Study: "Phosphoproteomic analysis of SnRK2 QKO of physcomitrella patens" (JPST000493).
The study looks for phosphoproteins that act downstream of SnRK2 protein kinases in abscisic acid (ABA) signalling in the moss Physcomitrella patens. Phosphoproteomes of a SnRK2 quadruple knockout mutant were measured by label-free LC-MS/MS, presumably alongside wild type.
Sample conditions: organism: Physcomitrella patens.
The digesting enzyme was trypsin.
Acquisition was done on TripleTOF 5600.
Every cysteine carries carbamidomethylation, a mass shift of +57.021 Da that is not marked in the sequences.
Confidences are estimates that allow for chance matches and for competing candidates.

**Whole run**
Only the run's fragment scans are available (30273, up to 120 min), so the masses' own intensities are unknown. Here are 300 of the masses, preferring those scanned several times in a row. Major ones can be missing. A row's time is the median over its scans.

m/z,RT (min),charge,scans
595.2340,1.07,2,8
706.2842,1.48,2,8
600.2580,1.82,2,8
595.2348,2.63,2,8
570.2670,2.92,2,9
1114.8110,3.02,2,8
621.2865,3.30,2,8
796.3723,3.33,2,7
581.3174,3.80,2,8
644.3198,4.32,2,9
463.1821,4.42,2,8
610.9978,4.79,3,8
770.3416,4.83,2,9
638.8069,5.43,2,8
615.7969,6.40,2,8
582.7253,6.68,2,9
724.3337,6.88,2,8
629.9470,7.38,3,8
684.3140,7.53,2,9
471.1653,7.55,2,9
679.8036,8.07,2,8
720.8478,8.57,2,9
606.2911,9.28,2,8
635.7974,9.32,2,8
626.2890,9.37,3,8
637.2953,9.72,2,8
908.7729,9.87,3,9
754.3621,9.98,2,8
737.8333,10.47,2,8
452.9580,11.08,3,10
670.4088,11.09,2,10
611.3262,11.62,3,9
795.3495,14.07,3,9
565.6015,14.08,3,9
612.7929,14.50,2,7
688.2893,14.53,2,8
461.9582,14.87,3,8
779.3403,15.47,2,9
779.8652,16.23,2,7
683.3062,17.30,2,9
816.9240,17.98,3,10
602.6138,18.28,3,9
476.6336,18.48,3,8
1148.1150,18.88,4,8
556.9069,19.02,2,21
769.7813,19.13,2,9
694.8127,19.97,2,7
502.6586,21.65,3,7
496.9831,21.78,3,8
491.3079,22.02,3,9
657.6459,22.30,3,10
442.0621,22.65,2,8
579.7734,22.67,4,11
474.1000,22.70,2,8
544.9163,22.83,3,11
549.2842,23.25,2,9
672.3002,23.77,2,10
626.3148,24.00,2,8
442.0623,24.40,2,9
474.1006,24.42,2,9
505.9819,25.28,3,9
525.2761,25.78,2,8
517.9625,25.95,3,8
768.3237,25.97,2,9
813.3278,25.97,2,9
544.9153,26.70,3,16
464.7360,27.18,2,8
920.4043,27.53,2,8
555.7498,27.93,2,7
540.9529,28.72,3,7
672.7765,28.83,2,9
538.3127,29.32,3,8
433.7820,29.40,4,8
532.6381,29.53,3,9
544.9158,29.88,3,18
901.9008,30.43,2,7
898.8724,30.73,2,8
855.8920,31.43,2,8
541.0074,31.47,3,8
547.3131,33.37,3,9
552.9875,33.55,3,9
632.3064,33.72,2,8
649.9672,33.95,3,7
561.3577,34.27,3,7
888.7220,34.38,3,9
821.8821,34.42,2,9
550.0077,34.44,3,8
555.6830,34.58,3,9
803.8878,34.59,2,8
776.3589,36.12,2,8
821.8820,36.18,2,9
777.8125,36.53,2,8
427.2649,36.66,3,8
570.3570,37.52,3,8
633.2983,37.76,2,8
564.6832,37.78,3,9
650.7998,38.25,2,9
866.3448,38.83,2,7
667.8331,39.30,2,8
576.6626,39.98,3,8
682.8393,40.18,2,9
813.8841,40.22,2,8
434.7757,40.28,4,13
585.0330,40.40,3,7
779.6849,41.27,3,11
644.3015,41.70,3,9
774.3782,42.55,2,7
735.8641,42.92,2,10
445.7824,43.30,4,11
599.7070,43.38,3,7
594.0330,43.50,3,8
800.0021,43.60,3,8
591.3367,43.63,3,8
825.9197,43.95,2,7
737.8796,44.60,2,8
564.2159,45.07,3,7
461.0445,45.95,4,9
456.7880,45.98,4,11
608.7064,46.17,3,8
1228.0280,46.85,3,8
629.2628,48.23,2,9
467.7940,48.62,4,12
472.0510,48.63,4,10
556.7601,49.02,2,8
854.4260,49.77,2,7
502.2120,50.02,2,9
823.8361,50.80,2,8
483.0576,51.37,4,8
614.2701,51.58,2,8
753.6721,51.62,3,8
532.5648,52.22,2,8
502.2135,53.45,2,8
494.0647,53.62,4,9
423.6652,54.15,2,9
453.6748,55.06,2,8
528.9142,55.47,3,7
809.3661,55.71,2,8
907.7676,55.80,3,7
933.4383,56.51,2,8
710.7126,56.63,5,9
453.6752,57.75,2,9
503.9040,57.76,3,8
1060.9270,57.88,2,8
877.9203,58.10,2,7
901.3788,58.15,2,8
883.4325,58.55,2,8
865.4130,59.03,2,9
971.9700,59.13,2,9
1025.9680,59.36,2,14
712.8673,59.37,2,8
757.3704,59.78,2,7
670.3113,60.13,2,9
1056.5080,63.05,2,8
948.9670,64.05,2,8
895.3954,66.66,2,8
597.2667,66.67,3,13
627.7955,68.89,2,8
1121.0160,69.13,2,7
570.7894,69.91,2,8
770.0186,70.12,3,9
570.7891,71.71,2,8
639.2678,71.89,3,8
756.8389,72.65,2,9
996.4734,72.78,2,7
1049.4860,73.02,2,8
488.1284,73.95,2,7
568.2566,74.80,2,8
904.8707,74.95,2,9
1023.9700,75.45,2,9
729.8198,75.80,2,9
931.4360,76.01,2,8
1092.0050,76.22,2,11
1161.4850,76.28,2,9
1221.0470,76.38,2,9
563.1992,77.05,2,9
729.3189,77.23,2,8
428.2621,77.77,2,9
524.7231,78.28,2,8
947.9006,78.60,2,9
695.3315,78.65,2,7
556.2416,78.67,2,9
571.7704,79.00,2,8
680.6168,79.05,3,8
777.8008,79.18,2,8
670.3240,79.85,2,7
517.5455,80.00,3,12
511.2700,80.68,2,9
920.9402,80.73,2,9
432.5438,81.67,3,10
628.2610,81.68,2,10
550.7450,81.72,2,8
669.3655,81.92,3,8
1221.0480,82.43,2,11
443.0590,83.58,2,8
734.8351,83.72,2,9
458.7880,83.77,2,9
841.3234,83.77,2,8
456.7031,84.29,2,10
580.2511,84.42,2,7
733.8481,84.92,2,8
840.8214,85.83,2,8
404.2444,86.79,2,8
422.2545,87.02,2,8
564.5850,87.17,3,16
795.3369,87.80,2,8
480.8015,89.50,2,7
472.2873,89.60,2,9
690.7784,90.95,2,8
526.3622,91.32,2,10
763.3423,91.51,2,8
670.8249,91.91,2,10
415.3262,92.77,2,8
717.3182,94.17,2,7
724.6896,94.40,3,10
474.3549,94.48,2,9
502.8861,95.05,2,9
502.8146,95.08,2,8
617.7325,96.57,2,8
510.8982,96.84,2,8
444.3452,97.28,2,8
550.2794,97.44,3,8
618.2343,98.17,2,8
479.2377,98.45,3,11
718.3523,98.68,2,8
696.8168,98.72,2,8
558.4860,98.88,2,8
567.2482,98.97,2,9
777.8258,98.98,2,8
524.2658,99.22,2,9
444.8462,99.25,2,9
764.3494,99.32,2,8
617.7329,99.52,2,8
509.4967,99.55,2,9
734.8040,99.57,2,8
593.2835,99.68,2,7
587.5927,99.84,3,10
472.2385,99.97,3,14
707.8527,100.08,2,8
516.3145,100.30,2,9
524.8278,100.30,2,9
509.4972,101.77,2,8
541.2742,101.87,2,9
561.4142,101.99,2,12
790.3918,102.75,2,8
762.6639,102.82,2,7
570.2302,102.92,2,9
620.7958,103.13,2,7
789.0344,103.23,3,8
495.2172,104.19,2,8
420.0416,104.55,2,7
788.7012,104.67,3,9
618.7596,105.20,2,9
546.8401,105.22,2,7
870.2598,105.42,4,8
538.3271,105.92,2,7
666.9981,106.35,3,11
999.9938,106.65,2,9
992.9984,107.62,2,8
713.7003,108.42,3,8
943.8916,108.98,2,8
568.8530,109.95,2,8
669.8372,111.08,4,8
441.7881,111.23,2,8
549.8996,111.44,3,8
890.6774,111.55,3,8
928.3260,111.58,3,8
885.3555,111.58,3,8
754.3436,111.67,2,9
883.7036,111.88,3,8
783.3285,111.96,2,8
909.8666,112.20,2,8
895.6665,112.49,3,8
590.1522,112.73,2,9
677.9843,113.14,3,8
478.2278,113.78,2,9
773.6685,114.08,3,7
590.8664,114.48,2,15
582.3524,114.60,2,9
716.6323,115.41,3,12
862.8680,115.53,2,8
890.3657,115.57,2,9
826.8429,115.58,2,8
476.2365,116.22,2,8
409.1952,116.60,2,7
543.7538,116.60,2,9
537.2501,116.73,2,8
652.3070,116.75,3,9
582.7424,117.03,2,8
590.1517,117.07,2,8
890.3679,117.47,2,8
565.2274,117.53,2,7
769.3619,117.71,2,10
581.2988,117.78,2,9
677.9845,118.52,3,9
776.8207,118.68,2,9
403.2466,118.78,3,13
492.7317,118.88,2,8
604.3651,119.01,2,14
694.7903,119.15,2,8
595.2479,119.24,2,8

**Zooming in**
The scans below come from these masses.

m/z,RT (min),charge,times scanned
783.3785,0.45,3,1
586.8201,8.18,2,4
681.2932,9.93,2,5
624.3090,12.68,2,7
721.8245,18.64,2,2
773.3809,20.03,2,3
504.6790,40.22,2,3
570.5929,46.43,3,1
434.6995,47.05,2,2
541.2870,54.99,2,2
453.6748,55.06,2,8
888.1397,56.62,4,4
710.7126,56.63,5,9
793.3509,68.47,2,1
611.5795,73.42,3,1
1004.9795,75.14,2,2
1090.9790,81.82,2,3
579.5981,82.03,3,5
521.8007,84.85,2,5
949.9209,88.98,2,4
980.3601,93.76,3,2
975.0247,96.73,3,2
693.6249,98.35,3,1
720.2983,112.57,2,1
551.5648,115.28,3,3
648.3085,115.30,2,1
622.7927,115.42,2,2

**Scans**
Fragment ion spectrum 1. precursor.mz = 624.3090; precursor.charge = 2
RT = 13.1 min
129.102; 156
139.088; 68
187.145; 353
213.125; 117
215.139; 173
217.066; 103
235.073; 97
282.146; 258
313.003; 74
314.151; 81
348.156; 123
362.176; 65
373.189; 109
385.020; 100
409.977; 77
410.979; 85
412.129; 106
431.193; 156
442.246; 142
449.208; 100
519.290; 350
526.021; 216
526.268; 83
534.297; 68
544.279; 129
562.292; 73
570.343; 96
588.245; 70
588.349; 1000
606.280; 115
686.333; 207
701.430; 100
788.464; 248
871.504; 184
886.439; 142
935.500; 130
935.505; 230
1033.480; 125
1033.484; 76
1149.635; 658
Match: TLM[+15.9949]SIPS[+79.9663]FKK [probable, 90%]
Peak identities: y1-H2O at 129.10, a2 at 187.15, b2 at 215.14, int(M[+15.9949]S-H2O) at 217.07, int(M[+15.9949]S) at 235.07, b3 at 362.18, int(PS[+79.9663]F) at 412.13, b4-H2O at 431.19, b4 at 449.21, a5 at 534.30, b5-H2O at 544.28, b5 at 562.29, y5-H3PO4 at 588.35, y5 at 686.33, y6-H3PO4 at 701.43, y7-H3PO4 at 788.46, y7 at 886.44, y8-H3PO4 at 935.50, y8 at 1033.48

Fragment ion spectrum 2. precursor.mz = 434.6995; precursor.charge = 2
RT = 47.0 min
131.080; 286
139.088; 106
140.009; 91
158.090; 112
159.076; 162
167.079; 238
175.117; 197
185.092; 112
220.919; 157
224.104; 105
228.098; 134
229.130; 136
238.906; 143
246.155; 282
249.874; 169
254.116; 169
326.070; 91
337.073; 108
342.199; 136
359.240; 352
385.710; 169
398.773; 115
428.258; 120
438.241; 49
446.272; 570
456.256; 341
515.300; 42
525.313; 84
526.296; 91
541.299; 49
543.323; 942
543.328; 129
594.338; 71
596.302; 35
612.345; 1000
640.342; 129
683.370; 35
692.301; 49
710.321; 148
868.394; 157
Match: SAS[+79.9663]PSLAR [confident, 99%]
Peak identities: a2 at 131.08, y1-NH3 at 158.09, b2 at 159.08, int(PS-H2O) at 167.08, y1 at 175.12, int(PS) at 185.09, b3-H3PO4 at 228.10, y2-NH3 at 229.13, y2 at 246.16, b3 at 326.07, y3 at 359.24, p-H3PO4++ at 385.71, y4-H2O at 428.26, y4 at 446.27, y5-H2O at 525.31, y5-NH3 at 526.30, y5 at 543.32, b7-H3PO4 at 596.30, y6-H3PO4 at 612.35, y6 at 710.32, p at 868.39

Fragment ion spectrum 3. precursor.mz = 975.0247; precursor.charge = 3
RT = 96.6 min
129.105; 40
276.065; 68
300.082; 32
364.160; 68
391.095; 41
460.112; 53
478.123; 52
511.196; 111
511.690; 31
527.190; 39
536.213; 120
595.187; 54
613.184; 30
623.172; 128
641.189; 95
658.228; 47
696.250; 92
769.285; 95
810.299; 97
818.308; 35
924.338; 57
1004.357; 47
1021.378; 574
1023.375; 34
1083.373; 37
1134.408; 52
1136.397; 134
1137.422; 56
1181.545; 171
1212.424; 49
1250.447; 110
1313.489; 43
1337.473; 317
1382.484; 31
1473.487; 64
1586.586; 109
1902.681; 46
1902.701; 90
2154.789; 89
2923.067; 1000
Match: DCDSYKPGCETCISNDPNNCGDCGK [confident, 99%]
Peak identities: b2 at 276.07, y3 at 364.16, b3 at 391.10, b4-H2O at 460.11, b4 at 478.12, y9++ at 511.20, y5 at 536.21, b5-H2O at 623.17, b5 at 641.19, int(PNNCGD) at 658.23, y6 at 696.25, b6 at 769.29, y7 at 810.30, y8 at 924.34, y9-NH3 at 1004.36, y9 at 1021.38, b9 at 1083.37, y10 at 1136.40, b10 at 1212.42, y11 at 1250.45, b11 at 1313.49, y12 at 1337.47, b12 at 1473.49, b13 at 1586.59, b16 at 1902.70, y19 at 2154.79, p at 2923.07

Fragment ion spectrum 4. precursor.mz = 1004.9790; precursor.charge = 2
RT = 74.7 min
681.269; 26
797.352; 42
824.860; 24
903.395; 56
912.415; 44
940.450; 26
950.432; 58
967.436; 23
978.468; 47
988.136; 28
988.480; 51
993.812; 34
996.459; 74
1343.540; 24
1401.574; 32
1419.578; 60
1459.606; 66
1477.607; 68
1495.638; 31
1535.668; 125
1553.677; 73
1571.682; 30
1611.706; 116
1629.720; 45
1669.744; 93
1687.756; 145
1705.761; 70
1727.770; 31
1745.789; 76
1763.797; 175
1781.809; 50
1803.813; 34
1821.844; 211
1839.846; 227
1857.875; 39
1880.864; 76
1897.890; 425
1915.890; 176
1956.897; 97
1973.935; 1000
Match: not identified

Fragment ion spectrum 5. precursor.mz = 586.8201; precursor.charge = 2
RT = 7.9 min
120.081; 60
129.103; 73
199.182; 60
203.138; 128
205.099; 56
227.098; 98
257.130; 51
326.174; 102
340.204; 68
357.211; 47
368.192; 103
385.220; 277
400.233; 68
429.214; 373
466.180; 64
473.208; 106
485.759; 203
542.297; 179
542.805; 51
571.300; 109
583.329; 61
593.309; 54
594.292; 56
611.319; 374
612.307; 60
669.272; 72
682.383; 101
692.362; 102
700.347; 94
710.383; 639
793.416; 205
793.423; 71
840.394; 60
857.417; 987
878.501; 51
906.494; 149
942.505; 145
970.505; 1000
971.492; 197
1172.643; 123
Match: KGQAPEVM[+15.9949]IIA [confident, 99%]
Peak identities: y2 at 203.14, int(PEV) at 326.17, b4-NH3 at 368.19, b4 at 385.22, b8++ at 429.21, int(PEVM[+15.9949]) at 473.21, b9++ at 485.76, b10++ at 542.30, b6-H2O at 593.31, b6-NH3 at 594.29, b6 at 611.32, b7-H2O at 692.36, b7 at 710.38, b8-CH4SO at 793.42, b8-NH3 at 840.39, b8 at 857.42, a9 at 942.51, b9 at 970.51, p at 1172.64

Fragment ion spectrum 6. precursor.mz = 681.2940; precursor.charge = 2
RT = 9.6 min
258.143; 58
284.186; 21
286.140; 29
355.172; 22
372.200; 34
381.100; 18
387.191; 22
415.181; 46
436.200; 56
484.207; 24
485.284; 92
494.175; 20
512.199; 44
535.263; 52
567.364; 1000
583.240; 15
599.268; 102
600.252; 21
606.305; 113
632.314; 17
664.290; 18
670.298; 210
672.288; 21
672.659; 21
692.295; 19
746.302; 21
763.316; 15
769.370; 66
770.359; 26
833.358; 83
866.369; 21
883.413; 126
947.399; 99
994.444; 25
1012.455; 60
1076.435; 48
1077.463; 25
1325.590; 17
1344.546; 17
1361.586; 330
Match: N[+0.9840]GLENYAYNM[+15.9949]R [probable, 90%]
Peak identities: a3 at 258.14, b3 at 286.14, y3-CH4SO at 372.20, b4 at 415.18, y3 at 436.20, b5-NH3 at 512.20, y4-CH4SO at 535.26, y4 at 599.27, a6 at 664.29, y5 at 670.30, p-H2O++ at 672.29, b6 at 692.30, b7-NH3 at 746.30, b7 at 763.32, y6 at 833.36, y7 at 947.40, y8 at 1076.44

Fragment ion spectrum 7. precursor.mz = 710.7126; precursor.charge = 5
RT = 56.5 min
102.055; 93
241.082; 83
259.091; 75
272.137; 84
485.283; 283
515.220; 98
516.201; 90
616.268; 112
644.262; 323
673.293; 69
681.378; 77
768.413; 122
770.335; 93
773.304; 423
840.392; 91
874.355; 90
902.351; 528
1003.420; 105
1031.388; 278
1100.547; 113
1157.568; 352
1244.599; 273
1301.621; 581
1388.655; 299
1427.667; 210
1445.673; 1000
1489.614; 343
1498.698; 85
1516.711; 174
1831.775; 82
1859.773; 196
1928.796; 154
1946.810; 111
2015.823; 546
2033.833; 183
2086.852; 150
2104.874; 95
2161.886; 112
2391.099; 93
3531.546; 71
Match: DRENEEEEQSSRPGSESSAGSGSGGEESGRPVNR [confident, 98%]
Peak identities: imm. E at 102.06, int(EE-H2O) at 241.08, int(EE) at 259.09, b2 at 272.14, y4 at 485.28, b4 at 515.22, b8++ at 516.20, a5 at 616.27, b5 at 644.26, y6-NH3 at 681.38, y7-NH3 at 768.41, b6 at 773.30, y26+++ at 840.39, a7 at 874.36, b7 at 902.35, b8 at 1031.39, y10 at 1100.55, y11 at 1157.57, y12 at 1244.60, y13 at 1301.62, y14 at 1388.66, y15-H2O at 1427.67, y15 at 1445.67, b12 at 1489.61, y16-H2O at 1498.70, y16 at 1516.71, a16 at 1831.78, b16 at 1859.77, b17-H2O at 1928.80, b17 at 1946.81, b18-H2O at 2015.82, b18 at 2033.83, b19-H2O at 2086.85, b19 at 2104.87, b20 at 2161.89, y25 at 2391.10

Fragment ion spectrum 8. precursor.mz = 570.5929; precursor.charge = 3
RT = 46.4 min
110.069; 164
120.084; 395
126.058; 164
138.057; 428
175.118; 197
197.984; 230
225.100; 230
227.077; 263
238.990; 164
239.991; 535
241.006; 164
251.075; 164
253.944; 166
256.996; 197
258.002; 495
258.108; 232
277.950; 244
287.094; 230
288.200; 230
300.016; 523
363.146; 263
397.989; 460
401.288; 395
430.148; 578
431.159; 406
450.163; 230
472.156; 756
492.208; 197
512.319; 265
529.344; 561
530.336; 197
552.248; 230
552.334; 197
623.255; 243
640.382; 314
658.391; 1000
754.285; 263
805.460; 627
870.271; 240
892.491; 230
Match: QNHSSS[+79.9663]PSFEQLIR [likely, 65%]; else QNHSS[+79.9663]SPSFEQLIR [unlikely, 25%]; else QNHS[+79.9663]SSPSFEQLIR [unlikely, 5%]
The doubt is over which residue is modified.
Peak identities for the first candidate: imm. H at 110.07, y1 at 175.12, b2-H2O at 225.10, y2 at 288.20, b3-NH3 at 363.15, y3 at 401.29, int(SFEQ) at 492.21, y4-NH3 at 512.32, y4 at 529.34, b6-H3PO4 at 623.26, y5-H2O at 640.38, y5 at 658.39, y6 at 805.46, y7 at 892.49

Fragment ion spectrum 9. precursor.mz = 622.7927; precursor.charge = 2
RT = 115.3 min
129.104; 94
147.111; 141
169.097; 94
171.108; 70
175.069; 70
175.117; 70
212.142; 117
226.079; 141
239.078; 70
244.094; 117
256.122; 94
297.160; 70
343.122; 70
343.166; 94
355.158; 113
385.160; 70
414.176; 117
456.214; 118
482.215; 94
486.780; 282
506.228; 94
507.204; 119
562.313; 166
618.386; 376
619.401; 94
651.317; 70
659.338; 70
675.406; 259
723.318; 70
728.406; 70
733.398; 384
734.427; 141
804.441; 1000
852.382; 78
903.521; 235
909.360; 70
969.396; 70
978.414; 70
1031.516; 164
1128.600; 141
Match: SSS[+79.9663]VADGSTLLK [likely, 70%]; else S[+79.9663]SSVADGSTLLK [unlikely, 15%]; else SS[+79.9663]SVADGSTLLK [unlikely, 10%]
The doubt is over which residue is modified.
Peak identities for the first candidate: y1 at 147.11, b2 at 175.07, b3-H3PO4 at 244.09, b4-H3PO4 at 343.17, y10-H3PO4++ at 486.78, y6 at 618.39, y7 at 733.40, y8 at 804.44, y9 at 903.52

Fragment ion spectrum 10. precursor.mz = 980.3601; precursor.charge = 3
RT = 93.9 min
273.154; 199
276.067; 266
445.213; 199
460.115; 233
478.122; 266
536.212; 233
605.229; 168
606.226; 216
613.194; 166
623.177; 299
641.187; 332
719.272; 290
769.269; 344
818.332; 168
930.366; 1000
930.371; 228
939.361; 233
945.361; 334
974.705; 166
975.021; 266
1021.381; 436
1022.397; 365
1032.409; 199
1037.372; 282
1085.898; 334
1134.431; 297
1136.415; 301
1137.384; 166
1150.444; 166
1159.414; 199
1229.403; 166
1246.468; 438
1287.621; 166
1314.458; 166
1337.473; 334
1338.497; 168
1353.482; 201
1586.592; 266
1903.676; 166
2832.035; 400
Match: no confident match

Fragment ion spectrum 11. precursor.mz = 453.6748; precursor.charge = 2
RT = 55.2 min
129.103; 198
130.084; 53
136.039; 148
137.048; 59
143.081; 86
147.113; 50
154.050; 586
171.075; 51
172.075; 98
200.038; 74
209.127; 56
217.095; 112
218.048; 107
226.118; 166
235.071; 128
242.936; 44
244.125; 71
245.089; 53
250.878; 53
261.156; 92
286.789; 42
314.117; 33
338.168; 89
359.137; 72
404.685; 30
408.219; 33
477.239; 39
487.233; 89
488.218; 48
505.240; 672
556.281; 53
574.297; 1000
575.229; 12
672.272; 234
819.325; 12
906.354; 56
Match: SM[+15.9949]PS[+79.9663]FNK [confident, 99%]
Peak identities: y1-H2O at 129.10, y1-NH3 at 130.08, y1 at 147.11, b2-CH4SO at 171.08, b2 at 235.07, y2-NH3 at 244.13, y2 at 261.16, b3-H2O at 314.12, p-H3PO4++ at 404.69, y3 at 408.22, y4-H3PO4 at 477.24, y5-H3PO4 at 574.30, y4 at 575.23, y5 at 672.27, y6 at 819.33

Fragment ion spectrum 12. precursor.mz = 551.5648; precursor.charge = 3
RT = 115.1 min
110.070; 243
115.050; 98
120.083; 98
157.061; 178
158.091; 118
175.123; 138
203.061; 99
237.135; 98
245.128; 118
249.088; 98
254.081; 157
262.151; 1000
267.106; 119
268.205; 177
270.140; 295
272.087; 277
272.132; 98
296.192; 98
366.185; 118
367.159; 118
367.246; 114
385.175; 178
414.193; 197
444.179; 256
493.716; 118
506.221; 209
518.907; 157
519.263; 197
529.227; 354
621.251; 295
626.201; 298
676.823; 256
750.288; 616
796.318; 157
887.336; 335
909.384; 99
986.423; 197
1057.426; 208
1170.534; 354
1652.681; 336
Match: SDS[+79.9663]LLAVHEDEDSR [probable, 95%]
Peak identities: imm. H at 110.07, y1-NH3 at 158.09, int(VH) at 237.14, y2-NH3 at 245.13, y2 at 262.15, b3-H3PO4 at 272.09, b4-H3PO4 at 385.18, y7++ at 444.18, y8++ at 493.72, y4 at 506.22, p-H3PO4+++ at 518.91, y9++ at 529.23, y5 at 621.25, y12-H3PO4++ at 676.82, y6 at 750.29, y7 at 887.34, y8 at 986.42, y10 at 1170.53, p at 1652.68

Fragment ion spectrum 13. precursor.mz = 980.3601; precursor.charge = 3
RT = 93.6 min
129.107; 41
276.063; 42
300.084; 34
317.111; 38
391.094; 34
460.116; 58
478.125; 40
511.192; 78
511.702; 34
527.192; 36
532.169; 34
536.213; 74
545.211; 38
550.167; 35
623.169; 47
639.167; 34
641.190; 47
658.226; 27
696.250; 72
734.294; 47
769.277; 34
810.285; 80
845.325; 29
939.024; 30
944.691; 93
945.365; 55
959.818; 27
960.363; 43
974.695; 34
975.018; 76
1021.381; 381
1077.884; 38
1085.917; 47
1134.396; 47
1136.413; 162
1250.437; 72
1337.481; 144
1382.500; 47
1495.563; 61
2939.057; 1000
Against scan 3, the neutral mass is about 16.01 Da heavier. Shared peaks include that scan's y5, y6, y7, y9, y9++, y10, y11 and y12.
Match: DCDSYKP[+15.9949]GCETCISNDPNNCGDCGK [likely, 65%]
Peak identities: b2 at 276.06, int(SND) at 317.11, b3 at 391.09, b4-H2O at 460.12, b4 at 478.13, y9++ at 511.19, y5 at 536.21, b5-H2O at 623.17, b5 at 641.19, int(PNNCGD) at 658.23, y6 at 696.25, b6 at 769.28, y7 at 810.29, b14++ at 845.33, p-NH3+++ at 974.70, y9 at 1021.38, y19++ at 1085.92, y10 at 1136.41, y11 at 1250.44, y12 at 1337.48, p at 2939.06

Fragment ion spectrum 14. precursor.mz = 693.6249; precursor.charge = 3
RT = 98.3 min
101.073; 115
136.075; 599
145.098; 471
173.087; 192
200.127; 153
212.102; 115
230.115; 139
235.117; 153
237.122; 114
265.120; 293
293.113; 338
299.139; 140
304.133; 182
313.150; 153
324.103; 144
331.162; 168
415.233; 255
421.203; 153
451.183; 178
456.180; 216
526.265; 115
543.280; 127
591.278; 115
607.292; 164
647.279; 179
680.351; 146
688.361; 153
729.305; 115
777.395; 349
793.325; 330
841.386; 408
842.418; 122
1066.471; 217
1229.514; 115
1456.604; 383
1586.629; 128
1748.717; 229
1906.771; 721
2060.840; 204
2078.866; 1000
Match: TAGTYEYYCEPHQGAGM[+15.9949]K [probable, 90%]
Peak identities: imm. Q at 101.07, imm. Y at 136.08, a2 at 145.10, b3-H2O at 212.10, b3 at 230.12, int(TY-CO) at 237.12, int(TY) at 265.12, int(YE) at 293.11, b4-H2O at 313.15, int(YC) at 324.10, b4 at 331.16, y5-CH4SO at 415.23, y8++ at 421.20, int(GTYE) at 451.18, int(YEY) at 456.18, y6 at 607.29, y11++ at 647.28, y7-CH4SO at 680.35, y13++ at 793.33, y8 at 841.39, y10-CH4SO at 1066.47, y12 at 1456.60, y14 at 1748.72, y16 at 1906.77, p at 2078.87

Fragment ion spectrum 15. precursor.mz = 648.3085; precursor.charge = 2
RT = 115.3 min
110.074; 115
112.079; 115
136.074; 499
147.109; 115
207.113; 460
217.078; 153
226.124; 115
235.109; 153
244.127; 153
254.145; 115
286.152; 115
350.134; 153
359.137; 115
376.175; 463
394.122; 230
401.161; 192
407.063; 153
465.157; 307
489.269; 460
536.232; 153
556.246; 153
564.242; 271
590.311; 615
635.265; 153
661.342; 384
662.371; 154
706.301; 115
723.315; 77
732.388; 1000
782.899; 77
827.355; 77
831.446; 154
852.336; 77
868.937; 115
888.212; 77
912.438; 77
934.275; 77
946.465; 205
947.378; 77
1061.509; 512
Match: AYDDVAATINDK [confident, 99%]
Peak identities: imm. Y at 136.07, a2 at 207.11, b2 at 235.11, y2-H2O at 244.13, b3 at 350.13, int(YDD) at 394.12, b4 at 465.16, y4 at 489.27, y5 at 590.31, b6 at 635.27, y6 at 661.34, b7 at 706.30, y7 at 732.39, y8 at 831.45, y10 at 1061.51

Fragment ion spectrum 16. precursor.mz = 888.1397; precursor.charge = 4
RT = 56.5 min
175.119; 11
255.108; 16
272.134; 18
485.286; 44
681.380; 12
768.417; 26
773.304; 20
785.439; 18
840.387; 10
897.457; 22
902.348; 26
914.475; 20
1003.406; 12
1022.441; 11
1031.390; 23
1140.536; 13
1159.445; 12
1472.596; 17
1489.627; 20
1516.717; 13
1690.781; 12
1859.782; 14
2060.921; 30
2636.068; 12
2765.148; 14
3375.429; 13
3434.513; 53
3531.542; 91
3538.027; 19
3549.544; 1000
Same neutral mass as scan 7, in a different charge state and at about the same time. Shared peaks include that scan's b6, b7, b8, b12, b16, y4, y16 and y26+++.
Match: DRENEEEEQSSRPGSESSAGSGSGGEESGRPVNR [probable, 90%]
Peak identities: y1 at 175.12, b2-NH3 at 255.11, b2 at 272.13, y4 at 485.29, y6-NH3 at 681.38, y7-NH3 at 768.42, b6 at 773.30, y7 at 785.44, y26+++ at 840.39, y8-NH3 at 897.46, b7 at 902.35, y8 at 914.48, b30+++ at 1022.44, b8 at 1031.39, y11-NH3 at 1140.54, b9 at 1159.45, b12-NH3 at 1472.60, b12 at 1489.63, y16 at 1516.72, y18 at 1690.78, b16 at 1859.78, y22 at 2060.92, b26 at 2636.07, b27 at 2765.15, b33 at 3375.43, y33 at 3434.51, p at 3549.54

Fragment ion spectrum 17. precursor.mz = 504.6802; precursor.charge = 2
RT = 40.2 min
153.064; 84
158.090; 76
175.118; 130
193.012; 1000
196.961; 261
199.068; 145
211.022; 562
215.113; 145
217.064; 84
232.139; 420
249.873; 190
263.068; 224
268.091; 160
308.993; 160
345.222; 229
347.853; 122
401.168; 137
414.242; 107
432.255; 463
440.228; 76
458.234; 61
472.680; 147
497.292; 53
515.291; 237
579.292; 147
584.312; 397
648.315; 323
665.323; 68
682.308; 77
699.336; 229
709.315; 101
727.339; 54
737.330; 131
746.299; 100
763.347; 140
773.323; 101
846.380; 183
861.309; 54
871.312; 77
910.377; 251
Match: M[+15.9949]DS[+79.9663]M[+15.9949]SLGR [confident, 98%]
Peak identities: y1-NH3 at 158.09, y1 at 175.12, y2-NH3 at 215.11, y2 at 232.14, b2 at 263.07, y3 at 345.22, y4-H2O at 414.24, y4 at 432.26, p-CH4SO++ at 472.68, y5-CH4SO at 515.29, y5 at 579.29, y6-H3PO4 at 648.32, y6 at 746.30, y7-H3PO4 at 763.35, y7 at 861.31

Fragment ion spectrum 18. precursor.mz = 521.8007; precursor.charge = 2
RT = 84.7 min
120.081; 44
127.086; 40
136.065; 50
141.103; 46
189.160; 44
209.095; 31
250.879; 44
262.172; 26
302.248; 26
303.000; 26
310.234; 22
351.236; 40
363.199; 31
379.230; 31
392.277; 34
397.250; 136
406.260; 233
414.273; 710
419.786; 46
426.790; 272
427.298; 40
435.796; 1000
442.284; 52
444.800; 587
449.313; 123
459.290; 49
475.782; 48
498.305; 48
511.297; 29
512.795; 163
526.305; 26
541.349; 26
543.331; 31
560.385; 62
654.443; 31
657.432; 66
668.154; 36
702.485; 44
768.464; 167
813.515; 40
Match: not identified

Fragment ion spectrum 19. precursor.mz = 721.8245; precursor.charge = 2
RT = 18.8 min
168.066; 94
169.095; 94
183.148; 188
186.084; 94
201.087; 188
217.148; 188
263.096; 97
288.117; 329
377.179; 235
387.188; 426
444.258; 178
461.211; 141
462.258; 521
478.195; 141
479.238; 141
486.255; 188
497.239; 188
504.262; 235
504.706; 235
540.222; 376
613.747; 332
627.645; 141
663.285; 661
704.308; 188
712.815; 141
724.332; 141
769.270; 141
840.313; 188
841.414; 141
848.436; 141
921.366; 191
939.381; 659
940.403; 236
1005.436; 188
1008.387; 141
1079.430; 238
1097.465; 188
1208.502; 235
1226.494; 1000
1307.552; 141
Match: ASS[+79.9663]PTASSAVSAEVV [possible, 60%]; else AS[+79.9663]SPTASSAVSAEVV [unlikely, 15%]; else ASSPT[+79.9663]ASSAVSAEVV [unlikely, 10%]
The doubt is over which residue is modified.
Peak identities for the first candidate: int(AE) at 201.09, int(SAE) at 288.12, int(VSAE) at 387.19, y5-H2O at 486.26, b6-H3PO4 at 497.24, y5 at 504.26, p-H2O++ at 712.82, b8 at 769.27, b9 at 840.31, y9 at 848.44, b10-H2O at 921.37, b10 at 939.38, b12-H2O at 1079.43, b13 at 1226.49, b14-H2O at 1307.55

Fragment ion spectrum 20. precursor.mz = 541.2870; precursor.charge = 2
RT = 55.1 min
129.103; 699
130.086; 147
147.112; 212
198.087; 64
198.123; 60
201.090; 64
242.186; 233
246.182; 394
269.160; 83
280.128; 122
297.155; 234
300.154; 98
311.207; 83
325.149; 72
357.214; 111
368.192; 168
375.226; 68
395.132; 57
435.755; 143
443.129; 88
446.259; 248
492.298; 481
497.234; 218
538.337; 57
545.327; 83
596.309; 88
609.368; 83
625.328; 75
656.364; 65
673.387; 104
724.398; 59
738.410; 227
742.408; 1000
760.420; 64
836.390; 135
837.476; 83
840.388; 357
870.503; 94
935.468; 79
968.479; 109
Match: IKS[+79.9663]QVAEVK [confident, 99%]
Peak identities: y1-H2O at 129.10, y1-NH3 at 130.09, y1 at 147.11, b2 at 242.19, y2 at 246.18, int(VAE) at 300.15, b3-H3PO4 at 311.21, y3-H2O at 357.21, y3 at 375.23, int(S[+79.9663]QV) at 395.13, y8-H3PO4++ at 435.76, y4 at 446.26, p-H3PO4++ at 492.30, b5-H3PO4 at 538.34, y5 at 545.33, b6-H3PO4 at 609.37, y6-NH3 at 656.36, y6 at 673.39, b7-H3PO4 at 738.41, y7-H3PO4 at 742.41, b7 at 836.39, b8-H3PO4 at 837.48, y7 at 840.39, y8-H3PO4 at 870.50, b8 at 935.47, y8 at 968.48

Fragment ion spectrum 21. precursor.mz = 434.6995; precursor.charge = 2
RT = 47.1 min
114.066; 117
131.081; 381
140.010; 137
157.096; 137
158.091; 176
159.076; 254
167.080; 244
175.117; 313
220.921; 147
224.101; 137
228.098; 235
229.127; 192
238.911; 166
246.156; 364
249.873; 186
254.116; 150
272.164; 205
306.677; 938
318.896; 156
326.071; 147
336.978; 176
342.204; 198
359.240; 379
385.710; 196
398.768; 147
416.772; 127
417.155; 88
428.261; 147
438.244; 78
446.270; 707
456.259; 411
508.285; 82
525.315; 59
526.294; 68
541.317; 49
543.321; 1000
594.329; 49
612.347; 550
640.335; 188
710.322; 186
The same precursor as scan 2 and at about the same time. Recurring here: scan 2's b2, b3, y1, y2, y3, y4, y5 and y6.
Match: SAS[+79.9663]PSLAR [confident, 99%]
Peak identities: a2 at 131.08, y1-NH3 at 158.09, b2 at 159.08, y1 at 175.12, b3-H3PO4 at 228.10, y2-NH3 at 229.13, y2 at 246.16, y5++ at 272.16, y6-H3PO4++ at 306.68, b3 at 326.07, y3 at 359.24, p-H3PO4++ at 385.71, y4-H2O at 428.26, y4 at 446.27, y5-H2O at 525.32, y5-NH3 at 526.29, y5 at 543.32, y6-H3PO4 at 612.35, y6 at 710.32

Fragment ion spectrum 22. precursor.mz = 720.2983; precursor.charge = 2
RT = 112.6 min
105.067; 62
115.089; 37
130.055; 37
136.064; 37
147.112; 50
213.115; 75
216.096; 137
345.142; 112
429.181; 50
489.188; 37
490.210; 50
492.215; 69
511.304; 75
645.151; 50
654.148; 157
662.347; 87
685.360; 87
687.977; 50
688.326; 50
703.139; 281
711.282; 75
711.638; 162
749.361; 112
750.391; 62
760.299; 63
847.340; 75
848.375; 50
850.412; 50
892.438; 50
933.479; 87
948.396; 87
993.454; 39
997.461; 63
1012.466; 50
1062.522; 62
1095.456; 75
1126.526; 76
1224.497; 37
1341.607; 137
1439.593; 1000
Match: SQEFTSSIS[+79.9663]M[+15.9949]AR [possible, 50%]; else SQEFTSS[+79.9663]ISM[+15.9949]AR [unlikely, 35%]; else SQEFTS[+79.9663]SISM[+15.9949]AR [unlikely, 5%]
The doubt is over which residue is modified.
Peak identities for the first candidate: b2 at 216.10, b3 at 345.14, b4 at 492.22, p-H2O++ at 711.28, y7-H3PO4 at 749.36, y6 at 760.30, y7 at 847.34, y8-H3PO4 at 850.41, y8 at 948.40, y9-H3PO4 at 997.46, y9 at 1095.46, y10-H3PO4 at 1126.53, y10 at 1224.50, p at 1439.59

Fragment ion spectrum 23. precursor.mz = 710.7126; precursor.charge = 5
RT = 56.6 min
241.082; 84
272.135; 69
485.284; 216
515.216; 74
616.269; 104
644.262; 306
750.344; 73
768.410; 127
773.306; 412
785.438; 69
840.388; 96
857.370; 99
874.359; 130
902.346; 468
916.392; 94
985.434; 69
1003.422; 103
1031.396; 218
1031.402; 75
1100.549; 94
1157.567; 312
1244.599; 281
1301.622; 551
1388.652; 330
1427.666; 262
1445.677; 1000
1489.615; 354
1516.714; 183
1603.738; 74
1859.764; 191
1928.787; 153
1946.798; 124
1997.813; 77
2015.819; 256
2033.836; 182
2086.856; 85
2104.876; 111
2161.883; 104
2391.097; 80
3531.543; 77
Same precursor as scan 7 and at about the same time. Recurring here: scan 7's y11, y12, y13, y14, y15, y16, y25 and y26+++.
Match: DRENEEEEQSSRPGSESSAGSGSGGEESGRPVNR [confident, 98%]
Peak identities: b2 at 272.14, y4 at 485.28, b4 at 515.22, a5 at 616.27, b5 at 644.26, y16-NH3++ at 750.34, y7-NH3 at 768.41, b6 at 773.31, y7 at 785.44, y26+++ at 840.39, a7 at 874.36, b7 at 902.35, b8 at 1031.40, y10 at 1100.55, y11 at 1157.57, y12 at 1244.60, y13 at 1301.62, y14 at 1388.65, y15-H2O at 1427.67, y15 at 1445.68, b12 at 1489.62, y16 at 1516.71, y17 at 1603.74, b16 at 1859.76, b17-H2O at 1928.79, b17 at 1946.80, b18-H2O at 2015.82, b18 at 2033.84, b19-H2O at 2086.86, b19 at 2104.88, b20 at 2161.88, y25 at 2391.10

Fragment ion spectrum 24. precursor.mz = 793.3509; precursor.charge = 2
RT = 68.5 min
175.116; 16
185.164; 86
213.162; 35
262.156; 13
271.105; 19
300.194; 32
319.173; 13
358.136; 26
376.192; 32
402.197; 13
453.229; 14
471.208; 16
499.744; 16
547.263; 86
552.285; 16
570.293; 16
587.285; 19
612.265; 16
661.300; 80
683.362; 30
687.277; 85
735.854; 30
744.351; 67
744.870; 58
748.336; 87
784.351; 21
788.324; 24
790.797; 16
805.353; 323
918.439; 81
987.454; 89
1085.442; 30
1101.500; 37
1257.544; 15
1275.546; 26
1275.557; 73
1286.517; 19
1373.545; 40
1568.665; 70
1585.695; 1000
Match: LVSSNS[+79.9663]LGSNGNGGSR [confident, 99%]
Peak identities: y1 at 175.12, a2 at 185.16, b2 at 213.16, y2 at 262.16, b3 at 300.19, y3 at 319.17, y4 at 376.19, y6 at 547.26, b6-H3PO4 at 570.29, y7 at 661.30, b7-H3PO4 at 683.36, y14++ at 687.28, p-H3PO4++ at 744.35, y8 at 748.34, p-H2O++ at 784.35, y9-NH3 at 788.32, y9 at 805.35, y10 at 918.44, y11-H3PO4 at 987.45, y11 at 1085.44, y12-H3PO4 at 1101.50, y14-H3PO4 at 1275.56, y13 at 1286.52, y14 at 1373.55, p at 1585.70

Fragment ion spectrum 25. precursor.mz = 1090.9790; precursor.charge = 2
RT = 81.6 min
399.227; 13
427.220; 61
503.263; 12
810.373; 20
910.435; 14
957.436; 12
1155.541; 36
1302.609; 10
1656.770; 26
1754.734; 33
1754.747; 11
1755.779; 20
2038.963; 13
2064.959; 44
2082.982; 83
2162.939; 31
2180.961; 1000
Match: PSLEPSTS[+79.9663]FPTFGSYAGNNK [possible, 40%]; else PSLEPS[+79.9663]TSFPTFGSYAGNNK [unlikely, 30%]; else PSLEPST[+79.9663]SFPTFGSYAGNNK [unlikely, 15%]
The doubt is over which residue is modified.
Peak identities for the first candidate: b4 at 427.22, y5 at 503.26, y8 at 810.37, y9 at 957.44, y11 at 1155.54, y12 at 1302.61, y16-H3PO4 at 1656.77, y16 at 1754.75, p at 2180.96

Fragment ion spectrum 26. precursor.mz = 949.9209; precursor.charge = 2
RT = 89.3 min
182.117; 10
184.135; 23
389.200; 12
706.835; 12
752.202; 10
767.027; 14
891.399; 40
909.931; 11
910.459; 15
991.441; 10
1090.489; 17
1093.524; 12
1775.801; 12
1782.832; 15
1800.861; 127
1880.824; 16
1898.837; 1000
Match: SRPSGGFSDQAPRS[+79.9663]PVSS [possible, 60%]
Peak identities: y4 at 389.20, b14-H3PO4++ at 706.84, b9 at 891.40, y9-H3PO4 at 910.46, y9-NH3 at 991.44, b11 at 1090.49, b17-H2O at 1775.80, p at 1898.84

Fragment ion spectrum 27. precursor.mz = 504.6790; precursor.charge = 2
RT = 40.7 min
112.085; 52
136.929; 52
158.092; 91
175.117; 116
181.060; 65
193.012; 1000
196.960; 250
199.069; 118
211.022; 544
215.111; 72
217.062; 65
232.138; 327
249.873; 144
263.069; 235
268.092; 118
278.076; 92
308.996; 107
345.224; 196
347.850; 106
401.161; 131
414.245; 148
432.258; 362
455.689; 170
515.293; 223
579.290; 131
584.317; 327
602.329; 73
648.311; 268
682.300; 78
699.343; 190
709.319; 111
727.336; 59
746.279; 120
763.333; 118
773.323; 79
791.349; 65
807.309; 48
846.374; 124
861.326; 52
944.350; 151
The same precursor as scan 17 and at about the same time. The peaks in common include scan 17's b2, y1, y2, y3, y4, y5 and y7.
Match: M[+15.9949]DS[+79.9663]M[+15.9949]SLGR [probable, 90%]; else M[+15.9949]DSM[+15.9949]S[+79.9663]LGR [unlikely, 10%]
The doubt is over which residue is modified.
Peak identities for the first candidate: y1-NH3 at 158.09, y1 at 175.12, b2-CH4SO at 199.07, y2-NH3 at 215.11, y2 at 232.14, b2 at 263.07, y3 at 345.22, y4-H2O at 414.25, y4 at 432.26, p-H3PO4++ at 455.69, y5-CH4SO at 515.29, y5 at 579.29, y6-H3PO4 at 648.31, y6 at 746.28, y7-H3PO4 at 763.33, y7 at 861.33

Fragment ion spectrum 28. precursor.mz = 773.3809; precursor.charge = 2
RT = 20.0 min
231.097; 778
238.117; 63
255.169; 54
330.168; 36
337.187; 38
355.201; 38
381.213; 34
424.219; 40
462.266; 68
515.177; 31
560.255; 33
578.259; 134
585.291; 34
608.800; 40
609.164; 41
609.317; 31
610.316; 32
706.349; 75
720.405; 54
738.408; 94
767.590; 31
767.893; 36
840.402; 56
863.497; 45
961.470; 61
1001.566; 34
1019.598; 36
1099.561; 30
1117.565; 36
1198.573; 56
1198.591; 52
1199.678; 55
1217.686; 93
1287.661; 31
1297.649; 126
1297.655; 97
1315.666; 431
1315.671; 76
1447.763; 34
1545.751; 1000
Match: T[+79.9663]PSLVKPSAPASVPD [possible, 45%]; else TPS[+79.9663]LVKPSAPASVPD [possible, 45%]
The doubt is over which residue is modified.
Peak identities for the first candidate: y2 at 231.10, y3 at 330.17, b4-H3PO4 at 381.21, int(PSAPA) at 424.22, b5-H2O at 560.26, b5 at 578.26, y6 at 585.29, b12++ at 608.80, b6 at 706.35, y9 at 840.40, b9-H3PO4 at 863.50, b9 at 961.47, b12-H2O at 1198.59, b13-H3PO4 at 1217.69, a13 at 1287.66, b13-H2O at 1297.66, b13 at 1315.67, p at 1545.75

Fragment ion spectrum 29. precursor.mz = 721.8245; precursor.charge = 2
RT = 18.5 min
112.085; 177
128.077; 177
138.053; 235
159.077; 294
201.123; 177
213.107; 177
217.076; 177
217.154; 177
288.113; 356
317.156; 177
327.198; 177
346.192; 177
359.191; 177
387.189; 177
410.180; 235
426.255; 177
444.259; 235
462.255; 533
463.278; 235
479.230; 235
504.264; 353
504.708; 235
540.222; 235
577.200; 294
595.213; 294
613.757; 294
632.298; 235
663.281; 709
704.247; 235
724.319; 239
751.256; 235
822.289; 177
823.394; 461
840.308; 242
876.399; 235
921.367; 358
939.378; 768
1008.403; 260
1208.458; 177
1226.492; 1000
Match: ASS[+79.9663]PTASSAVSAEVV [likely, 65%]; else AS[+79.9663]SPTASSAVSAEVV [unlikely, 5%]
The doubt is over which residue is modified.
Peak identities for the first candidate: b2 at 159.08, y2 at 217.15, y3 at 346.19, int(VSAE) at 387.19, y5 at 504.26, b6-H2O at 577.20, b6 at 595.21, b8-H2O at 751.26, b9-H2O at 822.29, b9 at 840.31, b10-H2O at 921.37, b10 at 939.38, b11-H2O at 1008.40, b13 at 1226.49

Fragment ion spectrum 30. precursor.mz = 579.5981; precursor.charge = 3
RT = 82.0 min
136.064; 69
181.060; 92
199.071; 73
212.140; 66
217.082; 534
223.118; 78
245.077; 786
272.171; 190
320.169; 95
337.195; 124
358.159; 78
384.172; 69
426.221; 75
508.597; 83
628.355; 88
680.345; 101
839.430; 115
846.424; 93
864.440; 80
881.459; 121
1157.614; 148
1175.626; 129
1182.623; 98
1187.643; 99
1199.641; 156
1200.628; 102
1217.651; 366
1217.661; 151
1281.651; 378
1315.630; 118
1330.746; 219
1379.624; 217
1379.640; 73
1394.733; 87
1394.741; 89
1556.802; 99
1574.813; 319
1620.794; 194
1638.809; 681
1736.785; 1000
Match: DELPM[+15.9949]RPSS[+79.9663]AERPR [possible, 55%]; else DELPM[+15.9949]RPS[+79.9663]SAERPR [unlikely, 35%]
The doubt is over which residue is modified.
Peak identities for the first candidate: a2 at 217.08, b2 at 245.08, y2 at 272.17, b3 at 358.16, y5 at 628.36, y8-H3PO4 at 881.46, y11-H3PO4 at 1281.65, y11-CH4SO at 1315.63, y11 at 1379.62, y12-H3PO4 at 1394.73, p at 1736.79

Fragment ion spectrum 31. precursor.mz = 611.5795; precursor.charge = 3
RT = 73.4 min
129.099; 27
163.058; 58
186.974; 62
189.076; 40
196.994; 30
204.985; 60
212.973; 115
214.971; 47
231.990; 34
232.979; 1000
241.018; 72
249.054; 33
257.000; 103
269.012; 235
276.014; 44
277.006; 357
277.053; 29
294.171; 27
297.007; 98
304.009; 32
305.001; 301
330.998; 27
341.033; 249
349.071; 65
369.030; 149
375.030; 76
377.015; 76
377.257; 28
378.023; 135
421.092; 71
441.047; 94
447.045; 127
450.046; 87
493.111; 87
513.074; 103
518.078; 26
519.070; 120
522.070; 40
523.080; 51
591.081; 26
Match: no reliable match

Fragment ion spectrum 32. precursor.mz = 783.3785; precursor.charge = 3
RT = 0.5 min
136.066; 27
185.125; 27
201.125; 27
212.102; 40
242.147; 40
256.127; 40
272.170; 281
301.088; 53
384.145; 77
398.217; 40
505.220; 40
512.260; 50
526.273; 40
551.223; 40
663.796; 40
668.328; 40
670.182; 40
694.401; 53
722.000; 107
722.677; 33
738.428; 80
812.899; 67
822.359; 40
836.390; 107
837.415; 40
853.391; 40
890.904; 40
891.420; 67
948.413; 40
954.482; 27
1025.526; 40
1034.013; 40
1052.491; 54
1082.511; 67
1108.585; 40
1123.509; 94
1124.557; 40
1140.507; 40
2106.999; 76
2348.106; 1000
Match: LAGPNDGVEVATTASEPAKTS[+79.9663]PR [probable, 85%]; else LAGPNDGVEVATTASEPAKT[+79.9663]SPR [unlikely, 5%]
The doubt is over which residue is modified.
Peak identities for the first candidate: b2 at 185.13, b3 at 242.15, y2 at 272.17, y21+++ at 722.00, y7-H3PO4 at 738.43, y7 at 836.39, b9 at 853.39, y8-NH3 at 948.41, y9-H3PO4 at 954.48, y10-H3PO4 at 1025.53, y9 at 1052.49, y21++ at 1082.51, y10 at 1123.51, b12 at 1124.56, y20 at 2107.00, p at 2348.11

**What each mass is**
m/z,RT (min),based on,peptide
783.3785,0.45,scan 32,LAGPNDGVEVATTASEPAKTS[+79.9663]PR (site uncertain)
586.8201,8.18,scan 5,KGQAPEVM[+15.9949]IIA
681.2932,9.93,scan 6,N[+0.9840]GLENYAYNM[+15.9949]R
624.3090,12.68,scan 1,TLM[+15.9949]SIPS[+79.9663]FKK
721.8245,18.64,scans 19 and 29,ASS[+79.9663]PTASSAVSAEVV (uncertain)
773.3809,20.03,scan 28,T[+79.9663]PSLVKPSAPASVPD (site uncertain)
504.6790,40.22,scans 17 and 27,M[+15.9949]DS[+79.9663]M[+15.9949]SLGR
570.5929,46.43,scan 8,QNHSSS[+79.9663]PSFEQLIR (site uncertain)
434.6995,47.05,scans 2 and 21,SAS[+79.9663]PSLAR
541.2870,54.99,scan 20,IKS[+79.9663]QVAEVK
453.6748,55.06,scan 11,SM[+15.9949]PS[+79.9663]FNK
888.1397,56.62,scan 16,DRENEEEEQSSRPGSESSAGSGSGGEESGRPVNR
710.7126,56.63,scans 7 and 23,DRENEEEEQSSRPGSESSAGSGSGGEESGRPVNR
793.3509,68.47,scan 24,LVSSNS[+79.9663]LGSNGNGGSR
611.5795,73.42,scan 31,unknown
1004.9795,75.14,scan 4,unknown
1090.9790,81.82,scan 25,PSLEPSTS[+79.9663]FPTFGSYAGNNK (site uncertain)
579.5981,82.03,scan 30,DELPM[+15.9949]RPSS[+79.9663]AERPR (site uncertain)
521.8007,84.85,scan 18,unknown
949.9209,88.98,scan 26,SRPSGGFSDQAPRS[+79.9663]PVSS (uncertain)
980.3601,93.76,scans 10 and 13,DCDSYKP[+15.9949]GCETCISNDPNNCGDCGK (uncertain)
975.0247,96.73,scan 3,DCDSYKPGCETCISNDPNNCGDCGK
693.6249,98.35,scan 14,TAGTYEYYCEPHQGAGM[+15.9949]K
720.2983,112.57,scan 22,SQEFTSSIS[+79.9663]M[+15.9949]AR (site uncertain)
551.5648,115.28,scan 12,SDS[+79.9663]LLAVHEDEDSR
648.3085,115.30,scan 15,AYDDVAATINDK
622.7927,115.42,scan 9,SSS[+79.9663]VADGSTLLK (site uncertain)